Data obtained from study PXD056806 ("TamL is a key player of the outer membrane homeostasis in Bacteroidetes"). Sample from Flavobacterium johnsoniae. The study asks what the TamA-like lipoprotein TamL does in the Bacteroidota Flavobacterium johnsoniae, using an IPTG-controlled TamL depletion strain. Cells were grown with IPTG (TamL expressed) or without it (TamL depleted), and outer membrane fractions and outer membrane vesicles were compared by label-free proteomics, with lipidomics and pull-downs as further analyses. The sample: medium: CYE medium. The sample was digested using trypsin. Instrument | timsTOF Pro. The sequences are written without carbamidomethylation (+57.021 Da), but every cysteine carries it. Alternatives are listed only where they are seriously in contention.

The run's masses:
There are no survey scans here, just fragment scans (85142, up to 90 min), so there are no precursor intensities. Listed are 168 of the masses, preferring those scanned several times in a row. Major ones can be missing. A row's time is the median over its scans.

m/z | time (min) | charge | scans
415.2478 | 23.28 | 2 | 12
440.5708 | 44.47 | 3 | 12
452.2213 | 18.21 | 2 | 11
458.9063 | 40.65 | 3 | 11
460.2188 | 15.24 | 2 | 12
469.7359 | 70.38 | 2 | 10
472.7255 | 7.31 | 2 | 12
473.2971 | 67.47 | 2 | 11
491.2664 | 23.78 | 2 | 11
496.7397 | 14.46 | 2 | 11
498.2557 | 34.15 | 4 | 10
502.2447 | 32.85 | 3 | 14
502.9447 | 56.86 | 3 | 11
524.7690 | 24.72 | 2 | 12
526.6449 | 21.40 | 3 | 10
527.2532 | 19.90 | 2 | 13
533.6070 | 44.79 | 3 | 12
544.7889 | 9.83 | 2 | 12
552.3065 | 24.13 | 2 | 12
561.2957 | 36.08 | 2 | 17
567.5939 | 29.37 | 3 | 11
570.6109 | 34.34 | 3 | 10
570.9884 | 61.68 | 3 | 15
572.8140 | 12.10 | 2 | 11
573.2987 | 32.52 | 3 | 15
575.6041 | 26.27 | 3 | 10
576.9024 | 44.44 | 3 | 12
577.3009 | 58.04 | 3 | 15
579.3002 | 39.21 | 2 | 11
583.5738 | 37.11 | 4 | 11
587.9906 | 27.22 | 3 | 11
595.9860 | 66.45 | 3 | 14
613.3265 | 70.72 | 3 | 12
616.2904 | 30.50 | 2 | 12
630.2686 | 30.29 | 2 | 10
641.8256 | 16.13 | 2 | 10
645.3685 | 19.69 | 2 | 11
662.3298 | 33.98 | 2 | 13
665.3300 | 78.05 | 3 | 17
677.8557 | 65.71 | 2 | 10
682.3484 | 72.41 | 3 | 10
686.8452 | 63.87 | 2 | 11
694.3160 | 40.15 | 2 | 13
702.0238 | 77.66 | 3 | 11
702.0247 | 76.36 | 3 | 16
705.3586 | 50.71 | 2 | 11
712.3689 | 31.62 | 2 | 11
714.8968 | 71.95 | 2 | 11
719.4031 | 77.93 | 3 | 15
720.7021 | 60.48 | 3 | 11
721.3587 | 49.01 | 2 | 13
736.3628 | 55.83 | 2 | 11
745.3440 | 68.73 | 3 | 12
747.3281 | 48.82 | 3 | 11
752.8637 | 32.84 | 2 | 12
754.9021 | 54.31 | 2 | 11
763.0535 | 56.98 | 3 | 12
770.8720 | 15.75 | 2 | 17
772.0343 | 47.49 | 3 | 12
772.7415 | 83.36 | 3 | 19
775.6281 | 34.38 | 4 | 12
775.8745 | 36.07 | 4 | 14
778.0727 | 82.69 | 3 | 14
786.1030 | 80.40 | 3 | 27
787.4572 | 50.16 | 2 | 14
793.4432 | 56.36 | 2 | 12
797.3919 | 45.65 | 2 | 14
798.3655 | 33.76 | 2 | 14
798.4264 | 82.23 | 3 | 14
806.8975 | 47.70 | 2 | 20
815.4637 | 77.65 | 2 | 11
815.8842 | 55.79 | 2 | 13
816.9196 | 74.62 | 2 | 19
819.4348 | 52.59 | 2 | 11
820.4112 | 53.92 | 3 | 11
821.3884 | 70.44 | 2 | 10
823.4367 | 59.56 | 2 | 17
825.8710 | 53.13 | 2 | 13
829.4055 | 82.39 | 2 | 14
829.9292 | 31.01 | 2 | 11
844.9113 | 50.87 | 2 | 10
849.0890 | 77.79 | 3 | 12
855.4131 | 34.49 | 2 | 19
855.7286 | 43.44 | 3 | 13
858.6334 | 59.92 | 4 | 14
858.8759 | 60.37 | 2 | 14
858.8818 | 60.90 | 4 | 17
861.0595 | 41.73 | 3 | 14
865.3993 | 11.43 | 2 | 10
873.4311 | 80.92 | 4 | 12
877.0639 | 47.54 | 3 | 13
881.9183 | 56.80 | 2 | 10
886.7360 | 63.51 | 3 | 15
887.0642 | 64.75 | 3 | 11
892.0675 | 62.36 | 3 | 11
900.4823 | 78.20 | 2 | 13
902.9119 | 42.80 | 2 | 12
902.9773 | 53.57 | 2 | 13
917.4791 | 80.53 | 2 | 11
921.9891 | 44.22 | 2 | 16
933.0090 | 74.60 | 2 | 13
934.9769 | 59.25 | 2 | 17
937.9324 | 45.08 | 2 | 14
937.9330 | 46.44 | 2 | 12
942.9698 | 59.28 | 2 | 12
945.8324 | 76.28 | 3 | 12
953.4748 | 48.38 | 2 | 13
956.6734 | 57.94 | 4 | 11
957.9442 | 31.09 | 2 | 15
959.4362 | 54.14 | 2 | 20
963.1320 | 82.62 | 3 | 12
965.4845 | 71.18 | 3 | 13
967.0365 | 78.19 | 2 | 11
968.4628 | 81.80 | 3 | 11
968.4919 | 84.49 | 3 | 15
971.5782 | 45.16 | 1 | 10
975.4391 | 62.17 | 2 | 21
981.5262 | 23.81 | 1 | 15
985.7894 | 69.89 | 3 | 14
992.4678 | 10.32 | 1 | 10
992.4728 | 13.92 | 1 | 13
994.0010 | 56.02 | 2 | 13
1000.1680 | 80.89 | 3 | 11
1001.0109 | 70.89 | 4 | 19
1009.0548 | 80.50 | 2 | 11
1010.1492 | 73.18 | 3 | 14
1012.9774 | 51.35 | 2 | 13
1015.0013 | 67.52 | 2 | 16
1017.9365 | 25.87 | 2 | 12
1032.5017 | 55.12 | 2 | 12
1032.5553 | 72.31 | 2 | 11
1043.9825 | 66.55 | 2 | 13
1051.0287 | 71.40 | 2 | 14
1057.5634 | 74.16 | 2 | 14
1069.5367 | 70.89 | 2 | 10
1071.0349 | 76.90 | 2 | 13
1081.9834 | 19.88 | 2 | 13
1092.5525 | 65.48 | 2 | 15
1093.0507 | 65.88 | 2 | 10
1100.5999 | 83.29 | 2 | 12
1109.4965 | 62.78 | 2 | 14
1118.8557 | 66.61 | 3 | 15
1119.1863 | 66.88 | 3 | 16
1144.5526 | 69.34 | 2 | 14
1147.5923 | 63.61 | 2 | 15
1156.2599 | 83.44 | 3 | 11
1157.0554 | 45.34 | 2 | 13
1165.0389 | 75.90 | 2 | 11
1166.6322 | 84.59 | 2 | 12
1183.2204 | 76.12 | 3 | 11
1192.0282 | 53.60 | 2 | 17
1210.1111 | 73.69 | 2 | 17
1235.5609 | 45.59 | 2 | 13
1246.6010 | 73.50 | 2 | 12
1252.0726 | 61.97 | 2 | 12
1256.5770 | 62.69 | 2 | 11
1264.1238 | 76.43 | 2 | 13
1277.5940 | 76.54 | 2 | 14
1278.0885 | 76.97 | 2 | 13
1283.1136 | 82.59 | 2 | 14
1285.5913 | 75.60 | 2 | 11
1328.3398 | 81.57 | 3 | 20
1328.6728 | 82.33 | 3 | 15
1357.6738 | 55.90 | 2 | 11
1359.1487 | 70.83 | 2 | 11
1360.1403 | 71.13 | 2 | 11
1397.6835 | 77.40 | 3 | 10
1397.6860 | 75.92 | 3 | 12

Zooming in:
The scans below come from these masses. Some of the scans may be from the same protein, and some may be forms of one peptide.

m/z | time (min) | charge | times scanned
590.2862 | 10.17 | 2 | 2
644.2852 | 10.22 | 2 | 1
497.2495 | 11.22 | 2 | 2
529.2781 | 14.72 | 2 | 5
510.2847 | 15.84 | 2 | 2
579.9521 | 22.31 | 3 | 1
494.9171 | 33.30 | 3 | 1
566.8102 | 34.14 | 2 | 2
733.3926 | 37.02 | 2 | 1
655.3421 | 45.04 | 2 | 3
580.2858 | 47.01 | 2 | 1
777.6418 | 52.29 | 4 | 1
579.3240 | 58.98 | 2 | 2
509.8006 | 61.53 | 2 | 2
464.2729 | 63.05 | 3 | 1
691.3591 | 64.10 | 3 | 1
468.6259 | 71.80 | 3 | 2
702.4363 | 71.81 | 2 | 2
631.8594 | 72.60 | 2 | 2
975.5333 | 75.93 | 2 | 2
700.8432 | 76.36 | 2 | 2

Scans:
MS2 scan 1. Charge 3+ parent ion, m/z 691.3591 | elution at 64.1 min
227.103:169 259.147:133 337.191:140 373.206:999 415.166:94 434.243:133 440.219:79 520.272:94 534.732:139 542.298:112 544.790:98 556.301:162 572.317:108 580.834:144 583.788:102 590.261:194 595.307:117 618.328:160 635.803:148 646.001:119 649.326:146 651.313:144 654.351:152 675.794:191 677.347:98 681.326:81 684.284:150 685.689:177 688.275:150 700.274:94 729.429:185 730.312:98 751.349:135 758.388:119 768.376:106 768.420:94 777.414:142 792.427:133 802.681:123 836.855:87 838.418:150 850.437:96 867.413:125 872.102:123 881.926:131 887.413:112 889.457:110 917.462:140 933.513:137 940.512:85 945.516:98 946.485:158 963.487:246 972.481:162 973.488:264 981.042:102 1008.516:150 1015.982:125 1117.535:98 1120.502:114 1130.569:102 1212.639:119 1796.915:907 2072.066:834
Match: KFPAITAHCNELGLFPEK
Assignment confidence: probable
Alternatives: -
Interpreted peaks: 259.147: b2-NH3, 373.206: y3, 520.272: y4, 685.689: precursor-NH3+++, 729.429: b7, 768.376: b14-NH3++, 850.437: b15++, 963.487: b17++, 972.481: y17++, 1008.516: b9-H2O, 1796.915: b16, 2072.066: precursor

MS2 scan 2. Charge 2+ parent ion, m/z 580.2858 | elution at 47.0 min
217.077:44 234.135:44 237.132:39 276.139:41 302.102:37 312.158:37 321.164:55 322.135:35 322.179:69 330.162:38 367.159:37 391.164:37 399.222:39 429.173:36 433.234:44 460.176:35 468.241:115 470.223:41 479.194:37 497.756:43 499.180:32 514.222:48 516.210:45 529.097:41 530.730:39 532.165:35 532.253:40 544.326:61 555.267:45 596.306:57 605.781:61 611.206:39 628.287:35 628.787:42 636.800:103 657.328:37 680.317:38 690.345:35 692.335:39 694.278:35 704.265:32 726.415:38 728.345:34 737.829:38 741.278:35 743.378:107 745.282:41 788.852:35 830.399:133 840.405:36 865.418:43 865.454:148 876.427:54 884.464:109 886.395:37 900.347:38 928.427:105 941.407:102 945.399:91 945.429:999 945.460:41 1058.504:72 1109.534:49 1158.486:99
Match: TIDSFQFSSK
Assignment confidence: confident
Alternatives: -
Interpreted peaks: 312.158: b3-H2O, 330.162: b3, 468.241: y4, 596.306: y5, 692.335: b6, 743.378: y6, 830.399: y7, 945.429: y8, 1058.504: y9

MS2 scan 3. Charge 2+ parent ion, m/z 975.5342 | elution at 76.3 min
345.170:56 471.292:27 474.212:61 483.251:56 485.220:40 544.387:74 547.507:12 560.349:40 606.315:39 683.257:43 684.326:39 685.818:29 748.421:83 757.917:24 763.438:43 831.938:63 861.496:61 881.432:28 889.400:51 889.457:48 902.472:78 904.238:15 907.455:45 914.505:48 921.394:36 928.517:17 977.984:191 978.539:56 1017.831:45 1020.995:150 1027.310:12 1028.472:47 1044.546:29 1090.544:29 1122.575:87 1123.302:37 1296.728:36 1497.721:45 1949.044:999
Match: TDKENIFQIISTSNLVK
Assignment confidence: probable
Alternatives: -
Interpreted peaks: 345.170: b3, 474.212: b4, 560.349: y5, 684.326: b6-NH3, 748.421: y7, 861.496: y8, 902.472: b16++

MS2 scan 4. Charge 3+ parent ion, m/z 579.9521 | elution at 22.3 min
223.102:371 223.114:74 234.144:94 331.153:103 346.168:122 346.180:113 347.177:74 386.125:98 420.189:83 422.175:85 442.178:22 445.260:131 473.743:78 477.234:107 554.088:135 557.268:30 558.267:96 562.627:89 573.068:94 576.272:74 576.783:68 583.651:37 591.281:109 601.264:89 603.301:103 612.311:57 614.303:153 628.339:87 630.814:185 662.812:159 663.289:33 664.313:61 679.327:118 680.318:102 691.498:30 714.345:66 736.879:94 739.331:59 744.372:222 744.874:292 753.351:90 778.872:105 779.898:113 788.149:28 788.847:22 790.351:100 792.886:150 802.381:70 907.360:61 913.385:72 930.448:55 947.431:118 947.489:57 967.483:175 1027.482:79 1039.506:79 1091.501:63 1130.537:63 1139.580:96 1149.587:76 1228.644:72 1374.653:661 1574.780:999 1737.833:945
Match: YSLNNAKENINQDSK
Assignment confidence: confident
Alternatives: -
Interpreted peaks: 234.144: y2, 346.180: b3-H2O, 477.234: y4, 591.281: y5, 630.814: y11++, 679.327: y12-NH3++, 744.372: y13++, 744.874: y13++ isotope, 778.872: y14-H2O++, 947.431: y8, 1130.537: b10-NH3, 1374.653: y12, 1574.780: y14, 1737.833: precursor

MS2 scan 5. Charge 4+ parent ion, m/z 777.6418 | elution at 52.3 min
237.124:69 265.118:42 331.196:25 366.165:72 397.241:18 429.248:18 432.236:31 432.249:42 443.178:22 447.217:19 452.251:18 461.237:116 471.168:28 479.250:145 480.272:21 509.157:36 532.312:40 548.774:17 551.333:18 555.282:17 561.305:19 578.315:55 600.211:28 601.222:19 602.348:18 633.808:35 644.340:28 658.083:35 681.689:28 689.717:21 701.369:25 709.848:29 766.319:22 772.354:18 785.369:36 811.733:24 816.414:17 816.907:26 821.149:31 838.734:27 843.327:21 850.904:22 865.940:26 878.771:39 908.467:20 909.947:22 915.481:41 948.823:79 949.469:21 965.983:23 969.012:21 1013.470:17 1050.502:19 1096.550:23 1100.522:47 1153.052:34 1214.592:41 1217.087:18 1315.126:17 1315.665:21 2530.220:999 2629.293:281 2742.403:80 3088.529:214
Match: TYTIVPEDEEVTVSKVNEKDDNAVTPSK
Assignment confidence: probable
Alternatives: -
Interpreted peaks: 237.124: a2, 265.118: b2, 331.196: y3, 366.165: b3, 429.248: SKVN internal, 432.249: y4, 461.237: b4-H2O, 471.168: PEDE internal, 479.250: b4, 578.315: b5, 600.211: PEDEE internal, 602.348: y6, 644.340: y18+++, 811.733: y22+++, 816.414: y15++, 865.940: y16++, 1217.087: y22++, 1315.126: y24++, 2530.220: y23, 2629.293: y24, 2742.403: y25

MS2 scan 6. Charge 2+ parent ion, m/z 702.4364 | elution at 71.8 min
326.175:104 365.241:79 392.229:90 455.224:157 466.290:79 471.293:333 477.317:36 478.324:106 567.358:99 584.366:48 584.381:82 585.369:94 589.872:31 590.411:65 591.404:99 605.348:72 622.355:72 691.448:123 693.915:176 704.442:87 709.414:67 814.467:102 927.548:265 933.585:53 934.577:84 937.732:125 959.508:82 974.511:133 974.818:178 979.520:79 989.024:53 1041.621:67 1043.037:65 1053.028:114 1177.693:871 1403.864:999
Match: LLHIITELPNIK
Assignment confidence: confident
Alternatives: -
Interpreted peaks: 471.293: y4, 477.317: b4, 567.358: y5-NH3, 584.381: y5, 590.411: b5, 691.448: b6, 693.915: precursor-NH3++, 814.467: y7, 927.548: y8, 933.585: b8, 1177.693: y10, 1403.864: precursor

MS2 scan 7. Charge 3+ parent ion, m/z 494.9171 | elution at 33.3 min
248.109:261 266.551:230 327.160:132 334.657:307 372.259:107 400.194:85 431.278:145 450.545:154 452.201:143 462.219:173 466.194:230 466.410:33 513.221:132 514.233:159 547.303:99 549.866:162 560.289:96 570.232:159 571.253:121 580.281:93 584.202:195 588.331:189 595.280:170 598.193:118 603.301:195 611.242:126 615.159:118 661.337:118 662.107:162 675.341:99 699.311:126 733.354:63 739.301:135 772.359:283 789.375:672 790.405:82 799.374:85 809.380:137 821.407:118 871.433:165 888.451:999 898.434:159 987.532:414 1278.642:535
Match: GFGAYVVNEDQKR
Assignment confidence: confident
Alternatives: -
Interpreted peaks: 431.278: y3, 595.280: b6, 675.341: y5, 772.359: y6-NH3, 789.375: y6, 871.433: y7-NH3, 888.451: y7, 987.532: y8, 1278.642: y11

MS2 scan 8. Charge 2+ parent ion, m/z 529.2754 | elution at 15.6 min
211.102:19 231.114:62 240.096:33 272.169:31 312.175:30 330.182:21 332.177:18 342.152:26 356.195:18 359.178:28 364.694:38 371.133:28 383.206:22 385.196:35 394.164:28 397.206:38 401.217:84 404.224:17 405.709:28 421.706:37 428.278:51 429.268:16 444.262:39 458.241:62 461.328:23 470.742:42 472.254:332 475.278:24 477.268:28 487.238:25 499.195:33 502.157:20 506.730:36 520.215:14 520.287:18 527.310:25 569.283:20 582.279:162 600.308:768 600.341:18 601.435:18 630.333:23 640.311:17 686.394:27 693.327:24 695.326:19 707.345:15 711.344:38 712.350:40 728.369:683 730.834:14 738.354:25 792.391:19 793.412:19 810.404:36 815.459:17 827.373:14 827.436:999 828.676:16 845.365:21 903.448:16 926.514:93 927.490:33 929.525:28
Match: MVVQQAPER
Assignment confidence: confident
Alternatives: -
Interpreted peaks: 231.114: b2, 312.175: b3-H2O, 330.182: b3, 356.195: VQQ internal, 364.694: y6++, 383.206: y3-H2O, 401.217: y3, 405.709: y7-NH3++, 458.241: b4, 472.254: y4, 569.283: b5-NH3, 600.308: y5, 640.311: b6-NH3, 711.344: y6-NH3, 728.369: y6, 810.404: y7-NH3, 827.436: y7, 926.514: y8

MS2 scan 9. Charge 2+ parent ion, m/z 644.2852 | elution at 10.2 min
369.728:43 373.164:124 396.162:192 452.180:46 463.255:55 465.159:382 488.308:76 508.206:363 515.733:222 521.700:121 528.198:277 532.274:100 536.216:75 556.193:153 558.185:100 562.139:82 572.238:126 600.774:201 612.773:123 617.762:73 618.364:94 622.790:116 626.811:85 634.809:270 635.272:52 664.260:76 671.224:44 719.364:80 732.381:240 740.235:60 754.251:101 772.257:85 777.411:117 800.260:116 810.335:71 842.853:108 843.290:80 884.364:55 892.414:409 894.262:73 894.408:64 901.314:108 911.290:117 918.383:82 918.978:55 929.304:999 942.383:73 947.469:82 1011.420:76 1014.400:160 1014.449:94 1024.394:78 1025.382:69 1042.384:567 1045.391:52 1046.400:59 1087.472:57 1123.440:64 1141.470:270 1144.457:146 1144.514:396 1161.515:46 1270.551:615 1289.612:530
Match: SGGGHCDEEIVK
Assignment confidence: confident
Alternatives: -
Interpreted peaks: 396.162: b5, 465.159: b9++, 488.308: y4, 521.700: b10++, 528.198: a6, 556.193: b6, 600.774: y11++, 635.272: precursor-H2O++, 671.224: b7, 732.381: y6, 800.260: b8, 892.414: y7, 901.314: a9, 911.290: b9-H2O, 929.304: b9, 1014.400: a10, 1024.394: b10-H2O, 1042.384: b10, 1123.440: b11-H2O, 1141.470: b11

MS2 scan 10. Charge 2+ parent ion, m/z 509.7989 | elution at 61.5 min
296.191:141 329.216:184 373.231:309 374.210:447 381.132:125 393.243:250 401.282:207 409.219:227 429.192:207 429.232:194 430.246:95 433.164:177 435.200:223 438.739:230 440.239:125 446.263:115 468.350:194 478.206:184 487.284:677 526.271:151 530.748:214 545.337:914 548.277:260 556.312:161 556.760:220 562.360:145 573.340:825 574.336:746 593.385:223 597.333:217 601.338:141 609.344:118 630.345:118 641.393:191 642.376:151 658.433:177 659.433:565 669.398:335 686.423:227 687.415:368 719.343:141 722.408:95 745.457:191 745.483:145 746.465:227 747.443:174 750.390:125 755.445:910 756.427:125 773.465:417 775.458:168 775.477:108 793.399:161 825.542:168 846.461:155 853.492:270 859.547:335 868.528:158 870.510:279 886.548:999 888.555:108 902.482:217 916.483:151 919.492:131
Match: KAPYILSLN
Assignment confidence: confident
Alternatives: -
Interpreted peaks: 374.210: PYI internal, 429.232: y4-NH3, 446.263: y4, 556.312: b5-NH3, 573.340: b5, 658.433: a6, 669.398: b6-NH3, 686.423: b6, 722.408: y6, 755.445: b7-H2O, 756.427: b7-NH3, 773.465: b7, 868.528: b8-H2O, 886.548: b8

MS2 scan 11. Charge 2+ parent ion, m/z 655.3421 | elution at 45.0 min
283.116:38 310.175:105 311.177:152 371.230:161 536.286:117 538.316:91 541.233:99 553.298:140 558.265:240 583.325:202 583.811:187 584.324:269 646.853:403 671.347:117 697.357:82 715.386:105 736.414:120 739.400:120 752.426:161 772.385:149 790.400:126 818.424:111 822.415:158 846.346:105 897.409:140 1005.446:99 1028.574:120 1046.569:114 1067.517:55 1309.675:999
Match: GSHYLIETVYK
Assignment confidence: confident
Alternatives: -
Interpreted peaks: 310.175: y2, 558.265: b5, 583.325: y9++, 671.347: b6, 752.426: y6, 1028.574: y8, 1309.675: precursor

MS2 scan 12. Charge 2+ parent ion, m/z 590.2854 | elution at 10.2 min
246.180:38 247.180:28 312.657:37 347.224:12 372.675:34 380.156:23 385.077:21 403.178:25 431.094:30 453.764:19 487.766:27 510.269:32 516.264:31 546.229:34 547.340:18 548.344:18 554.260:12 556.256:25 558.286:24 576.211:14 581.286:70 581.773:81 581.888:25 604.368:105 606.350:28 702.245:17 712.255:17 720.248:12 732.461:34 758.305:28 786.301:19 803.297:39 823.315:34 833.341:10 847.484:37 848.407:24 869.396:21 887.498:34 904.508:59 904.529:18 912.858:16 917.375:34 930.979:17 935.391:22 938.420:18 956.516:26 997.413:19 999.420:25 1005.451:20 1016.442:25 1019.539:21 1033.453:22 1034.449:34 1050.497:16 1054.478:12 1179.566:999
Match: no confident match

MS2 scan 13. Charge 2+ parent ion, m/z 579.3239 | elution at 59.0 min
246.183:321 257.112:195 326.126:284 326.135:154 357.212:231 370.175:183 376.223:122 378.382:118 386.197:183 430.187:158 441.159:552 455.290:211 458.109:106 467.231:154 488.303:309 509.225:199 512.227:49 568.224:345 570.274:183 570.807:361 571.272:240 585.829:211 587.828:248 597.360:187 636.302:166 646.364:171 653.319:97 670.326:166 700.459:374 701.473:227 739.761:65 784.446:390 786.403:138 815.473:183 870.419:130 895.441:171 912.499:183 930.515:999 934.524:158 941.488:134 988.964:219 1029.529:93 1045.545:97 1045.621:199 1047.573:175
Match: LNDDLVIEVK
Assignment confidence: confident
Alternatives: -
Interpreted peaks: 246.183: y2, 326.135: b3-NH3, 357.212: y3-H2O, 441.159: b4-NH3, 488.303: y4, 570.807: precursor-NH3++, 571.272: b5, 653.319: b6-NH3, 700.459: y6, 815.473: y7, 895.441: b8-NH3, 912.499: y8-H2O, 930.515: y8

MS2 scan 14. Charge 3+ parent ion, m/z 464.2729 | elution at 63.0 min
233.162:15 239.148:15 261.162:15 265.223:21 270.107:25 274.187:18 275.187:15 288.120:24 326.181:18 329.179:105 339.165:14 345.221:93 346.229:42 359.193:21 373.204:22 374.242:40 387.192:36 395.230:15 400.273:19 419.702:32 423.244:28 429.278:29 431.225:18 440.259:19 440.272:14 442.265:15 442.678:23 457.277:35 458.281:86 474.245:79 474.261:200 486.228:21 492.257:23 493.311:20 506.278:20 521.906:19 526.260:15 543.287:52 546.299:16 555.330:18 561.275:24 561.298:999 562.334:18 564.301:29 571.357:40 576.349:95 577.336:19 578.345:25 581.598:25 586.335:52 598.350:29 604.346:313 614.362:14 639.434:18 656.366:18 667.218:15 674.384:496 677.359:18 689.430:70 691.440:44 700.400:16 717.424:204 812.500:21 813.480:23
Match: KSQLFLISEAVR
Assignment confidence: confident
Alternatives: -
Interpreted peaks: 261.162: LF internal, 270.107: SEA-H2O internal, 274.187: y2, 288.120: SEA internal, 326.181: b3-H2O, 329.179: y6-NH3++, 345.221: y3, 374.242: LFL internal, 440.259: b4-NH3, 457.277: b4, 474.261: y4, 543.287: y5-H2O, 561.298: y5, 576.349: a5, 586.335: b5-H2O, 604.346: b5, 656.366: y6-H2O, 674.384: y6, 689.430: a6, 700.400: b6-NH3, 717.424: b6, 812.500: b7-H2O, 813.480: b7-NH3

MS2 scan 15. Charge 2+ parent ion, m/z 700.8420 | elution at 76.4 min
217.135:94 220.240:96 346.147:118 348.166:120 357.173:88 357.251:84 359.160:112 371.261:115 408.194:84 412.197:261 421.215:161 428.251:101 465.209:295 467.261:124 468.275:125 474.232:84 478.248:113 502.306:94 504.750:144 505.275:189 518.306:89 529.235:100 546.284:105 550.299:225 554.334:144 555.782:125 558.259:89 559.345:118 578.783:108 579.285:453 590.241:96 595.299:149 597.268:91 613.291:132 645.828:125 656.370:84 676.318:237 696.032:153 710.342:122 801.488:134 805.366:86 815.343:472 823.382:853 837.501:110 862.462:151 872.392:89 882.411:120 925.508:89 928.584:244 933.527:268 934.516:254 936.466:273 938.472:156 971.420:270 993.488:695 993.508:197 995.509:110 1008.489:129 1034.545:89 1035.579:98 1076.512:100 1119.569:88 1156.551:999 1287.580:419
Match: LMYGLFDLDEGK
Assignment confidence: confident
Alternatives: -
Interpreted peaks: 217.135: a2, 408.194: b3, 412.197: y7++, 465.209: b4, 578.783: y10++, 676.318: y6, 805.366: y7-H2O, 823.382: y7, 936.466: y8, 993.488: y9, 1156.551: y10, 1287.580: y11

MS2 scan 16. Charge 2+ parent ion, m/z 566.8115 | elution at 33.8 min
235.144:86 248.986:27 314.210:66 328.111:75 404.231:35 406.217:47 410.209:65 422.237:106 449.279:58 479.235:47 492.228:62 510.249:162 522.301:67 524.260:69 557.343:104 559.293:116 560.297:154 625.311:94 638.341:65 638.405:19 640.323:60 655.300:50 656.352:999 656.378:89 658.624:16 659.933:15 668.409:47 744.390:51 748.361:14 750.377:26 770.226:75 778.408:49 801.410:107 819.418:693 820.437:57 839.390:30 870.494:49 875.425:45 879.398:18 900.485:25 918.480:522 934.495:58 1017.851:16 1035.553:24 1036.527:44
Match: TLVYPHQFK
Assignment confidence: confident
Alternatives: -
Interpreted peaks: 314.210: b3, 404.231: y3-H2O, 410.209: y6++, 422.237: y3, 559.293: y4, 656.352: y5, 819.418: y6, 918.480: y7

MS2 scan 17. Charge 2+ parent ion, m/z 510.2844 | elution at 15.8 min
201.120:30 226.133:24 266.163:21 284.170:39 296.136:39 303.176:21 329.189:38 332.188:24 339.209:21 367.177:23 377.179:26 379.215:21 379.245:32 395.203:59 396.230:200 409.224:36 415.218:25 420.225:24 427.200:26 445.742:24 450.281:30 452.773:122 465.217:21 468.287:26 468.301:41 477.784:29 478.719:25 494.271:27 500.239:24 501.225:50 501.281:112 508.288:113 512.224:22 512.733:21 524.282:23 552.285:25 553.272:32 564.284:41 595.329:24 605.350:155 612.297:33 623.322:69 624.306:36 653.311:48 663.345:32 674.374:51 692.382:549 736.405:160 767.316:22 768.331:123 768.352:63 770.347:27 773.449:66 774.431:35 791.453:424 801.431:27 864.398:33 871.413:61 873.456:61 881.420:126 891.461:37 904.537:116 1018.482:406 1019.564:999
Match: DIVSHAIHK
Assignment confidence: confident
Alternatives: -
Interpreted peaks: 201.120: a2, 226.133: y4-NH3++, 266.163: y2-H2O, 284.170: y2, 296.136: SHA internal, 303.176: y5++, 379.245: y3-H2O, 395.203: VSHA internal, 396.230: y7++, 415.218: b4, 450.281: y4-H2O, 452.773: y8++, 468.287: y4, 501.281: precursor-H2O++, 524.282: a5, 552.285: b5, 605.350: y5, 623.322: b6, 674.374: y6-H2O, 692.382: y6, 736.405: b7, 773.449: y7-H2O, 774.431: y7-NH3, 791.453: y7, 873.456: b8, 904.537: y8, 1019.564: precursor

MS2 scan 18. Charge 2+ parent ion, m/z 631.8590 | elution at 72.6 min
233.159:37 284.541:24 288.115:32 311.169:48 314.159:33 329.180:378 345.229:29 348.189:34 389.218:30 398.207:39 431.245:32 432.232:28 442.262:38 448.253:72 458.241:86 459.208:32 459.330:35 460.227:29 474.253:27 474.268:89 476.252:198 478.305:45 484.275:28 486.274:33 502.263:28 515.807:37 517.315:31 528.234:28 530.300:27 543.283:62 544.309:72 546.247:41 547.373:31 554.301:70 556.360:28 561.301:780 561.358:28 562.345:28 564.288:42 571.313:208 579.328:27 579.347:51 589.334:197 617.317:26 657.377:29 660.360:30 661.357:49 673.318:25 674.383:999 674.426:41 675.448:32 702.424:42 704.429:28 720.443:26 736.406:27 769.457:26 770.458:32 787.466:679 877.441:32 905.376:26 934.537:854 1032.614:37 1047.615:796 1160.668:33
Relative to scan 14, this peptide measures about 128.09 Da lighter. The peaks in common include scan 14's y3, y4, y5 and y6. Moved by the same mass: that scan's b4 to 329.180 (b3 here), b5 to 476.252 (b4 here), b6 to 589.334 (b5 here).
Match: SQLFLISEAVR
Assignment confidence: confident
Alternatives: -
Interpreted peaks: 311.169: b3-H2O, 329.180: b3, 345.229: y3, 389.218: QLF internal, 448.253: a4, 458.241: b4-H2O, 474.268: y4, 476.252: b4, 515.807: y9-NH3++, 543.283: y5-H2O, 561.301: y5, 589.334: b5, 674.383: y6, 674.426: a6, 702.424: b6, 769.457: y7-H2O, 787.466: y7, 934.537: y8, 1047.615: y9

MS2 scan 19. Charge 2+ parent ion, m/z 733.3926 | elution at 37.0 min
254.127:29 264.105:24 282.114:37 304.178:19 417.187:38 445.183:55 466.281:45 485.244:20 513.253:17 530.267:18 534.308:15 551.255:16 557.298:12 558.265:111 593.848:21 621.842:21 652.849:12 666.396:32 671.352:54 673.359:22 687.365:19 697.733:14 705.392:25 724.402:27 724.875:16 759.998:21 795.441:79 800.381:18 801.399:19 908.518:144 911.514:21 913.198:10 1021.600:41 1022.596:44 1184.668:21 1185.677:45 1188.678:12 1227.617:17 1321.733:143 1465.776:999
Compared with scan 11, the neutral mass is about 156.10 Da heavier. The peaks in common include that scan's b5 and b6. Moved by the same mass: scan 11's y2 to 466.281 (y3 here), y6 to 908.518 (y7 here), y8 to 1184.668 (y9 here).
Match: GSHYLIETVYKR
Assignment confidence: confident
Alternatives: -
Interpreted peaks: 254.127: a3, 264.105: b3-H2O, 417.187: a4, 445.183: b4, 466.281: y3, 558.265: b5, 652.849: y10-NH3++, 666.396: y5, 671.352: b6, 724.402: precursor-H2O++, 724.875: precursor-NH3++, 795.441: y6, 800.381: b7, 908.518: y7, 1021.600: y8, 1022.596: y8 isotope, 1184.668: y9, 1321.733: y10, 1465.776: precursor

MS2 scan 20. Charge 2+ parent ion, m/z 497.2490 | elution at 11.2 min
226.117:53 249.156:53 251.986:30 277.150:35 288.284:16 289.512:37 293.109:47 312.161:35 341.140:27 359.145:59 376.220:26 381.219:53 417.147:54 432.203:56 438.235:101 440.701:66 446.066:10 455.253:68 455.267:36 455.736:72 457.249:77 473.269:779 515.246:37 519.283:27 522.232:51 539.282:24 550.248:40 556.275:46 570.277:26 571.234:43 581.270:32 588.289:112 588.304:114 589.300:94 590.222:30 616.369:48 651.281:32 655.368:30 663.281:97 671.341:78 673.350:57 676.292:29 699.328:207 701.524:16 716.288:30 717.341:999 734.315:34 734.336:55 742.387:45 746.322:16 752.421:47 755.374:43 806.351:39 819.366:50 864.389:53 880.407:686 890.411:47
Match: IYEDPQTK
Assignment confidence: confident
Alternatives: -
Interpreted peaks: 226.117: PQ internal, 249.156: a2, 277.150: b2, 376.220: y3, 440.701: y7++, 455.267: y4-H2O, 473.269: y4, 570.277: y5-H2O, 588.304: y5, 699.328: y6-H2O, 717.341: y6, 746.322: b6, 880.407: y7

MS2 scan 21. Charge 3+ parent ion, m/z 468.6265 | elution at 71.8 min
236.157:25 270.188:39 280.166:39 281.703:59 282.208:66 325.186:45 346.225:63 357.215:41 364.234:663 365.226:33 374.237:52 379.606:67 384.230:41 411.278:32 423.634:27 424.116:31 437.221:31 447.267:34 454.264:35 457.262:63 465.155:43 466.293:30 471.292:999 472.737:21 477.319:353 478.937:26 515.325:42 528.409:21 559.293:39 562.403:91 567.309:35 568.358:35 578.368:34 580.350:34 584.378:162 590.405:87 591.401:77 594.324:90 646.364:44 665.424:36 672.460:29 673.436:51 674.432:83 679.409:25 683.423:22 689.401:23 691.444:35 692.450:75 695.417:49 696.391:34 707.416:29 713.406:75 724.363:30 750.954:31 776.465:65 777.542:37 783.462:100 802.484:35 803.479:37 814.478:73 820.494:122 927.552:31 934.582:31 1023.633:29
Same neutral mass as scan 6, in a different charge state and at about the same time. Shared peaks include scan 6's b4, b5, b6, y4, y5, y7 and y8.
Match: LLHIITELPNIK
Assignment confidence: confident
Alternatives: -
Interpreted peaks: 325.186: LPN internal, 346.225: b6++, 357.215: y6++, 364.234: b3, 374.237: y3, 454.264: y4-NH3, 471.292: y4, 477.319: b4, 580.350: y10-H2O++, 584.378: y5, 590.405: b5, 673.436: b6-H2O, 691.444: b6, 695.417: y6-H2O, 696.391: y6-NH3, 713.406: y6, 802.484: b7-H2O, 814.478: y7, 820.494: b7, 927.552: y8

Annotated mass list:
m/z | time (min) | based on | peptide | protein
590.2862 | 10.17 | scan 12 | unknown | -
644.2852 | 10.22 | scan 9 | SGGGHCDEEIVK | L-aspartate oxidase (A0A1M5TTA7)
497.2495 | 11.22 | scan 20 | IYEDPQTK | ABC-type Fe3+/spermidine/putrescine transport systems, ATPase components (A0A1M7DJL4)
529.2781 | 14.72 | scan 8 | MVVQQAPER | L-aspartate oxidase (A0A1M5TTA7)
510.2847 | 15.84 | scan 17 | DIVSHAIHK | L-aspartate oxidase (A0A1M5TTA7)
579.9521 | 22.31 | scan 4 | YSLNNAKENINQDSK | Outer membrane lipoprotein-sorting protein (A0A1M5Q2X5)
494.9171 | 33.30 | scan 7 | GFGAYVVNEDQKR | L-aspartate oxidase (A0A1M5TTA7)
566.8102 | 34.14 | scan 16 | TLVYPHQFK | ABC-type Fe3+/spermidine/putrescine transport systems, ATPase components (A0A1M7DJL4)
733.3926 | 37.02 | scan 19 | GSHYLIETVYKR | ABC-type Fe3+/spermidine/putrescine transport systems, ATPase components (A0A1M7DJL4)
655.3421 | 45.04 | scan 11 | GSHYLIETVYK | ABC-type Fe3+/spermidine/putrescine transport systems, ATPase components (A0A1M7DJL4)
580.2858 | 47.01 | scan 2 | TIDSFQFSSK | L-aspartate oxidase (A0A1M5TTA7)
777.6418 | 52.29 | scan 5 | TYTIVPEDEEVTVSKVNEKDDNAVTPSK | Outer membrane lipoprotein-sorting protein (A0A1M5Q2X5)
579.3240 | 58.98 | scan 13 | LNDDLVIEVK | Nucleotidyl transferase (A5FN42)
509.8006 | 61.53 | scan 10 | KAPYILSLN | L-aspartate oxidase (A0A1M5TTA7)
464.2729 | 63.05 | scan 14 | KSQLFLISEAVR | L-aspartate oxidase (A0A1M5TTA7)
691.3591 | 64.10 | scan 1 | KFPAITAHCNELGLFPEK | L-aspartate oxidase (A0A1M5TTA7)
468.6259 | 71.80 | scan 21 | LLHIITELPNIK | L-aspartate oxidase (A0A1M5TTA7)
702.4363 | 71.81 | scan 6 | LLHIITELPNIK | L-aspartate oxidase (A0A1M5TTA7)
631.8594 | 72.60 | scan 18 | SQLFLISEAVR | L-aspartate oxidase (A0A1M5TTA7)
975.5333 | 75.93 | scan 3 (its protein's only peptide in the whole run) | TDKENIFQIISTSNLVK | NERD domain protein (A5FDL0) (rests on one peptide)
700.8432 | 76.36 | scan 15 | LMYGLFDLDEGK | ABC-type Fe3+/spermidine/putrescine transport systems, ATPase components (A0A1M7DJL4)

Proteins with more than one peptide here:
- Scans 1, 2, 6, 7, 8, 9, 10, 14, 17, 18 and 21: 10 peptides of L-aspartate oxidase (SAMN05444388_11231, A0A1M5TTA7). These scans cover residues 72-92, 139-150, 245-269, 284-292, 317-334, 402-411 and 499-507 of its 507 residues.
- Scans 4 and 5: 2 peptides of Outer membrane lipoprotein-sorting protein (SAMN05444388_106153, A0A1M5Q2X5). These scans cover residues 64-78 and 104-131 of its 230 residues.
- Scans 11, 15, 16, 19 and 20: 5 peptides of ABC-type Fe3+/spermidine/putrescine transport systems, ATPase components (SAMN05444388_103240, A0A1M7DJL4). These scans cover residues 46-57, 221-228, 255-263 and 281-292 of its 316 residues.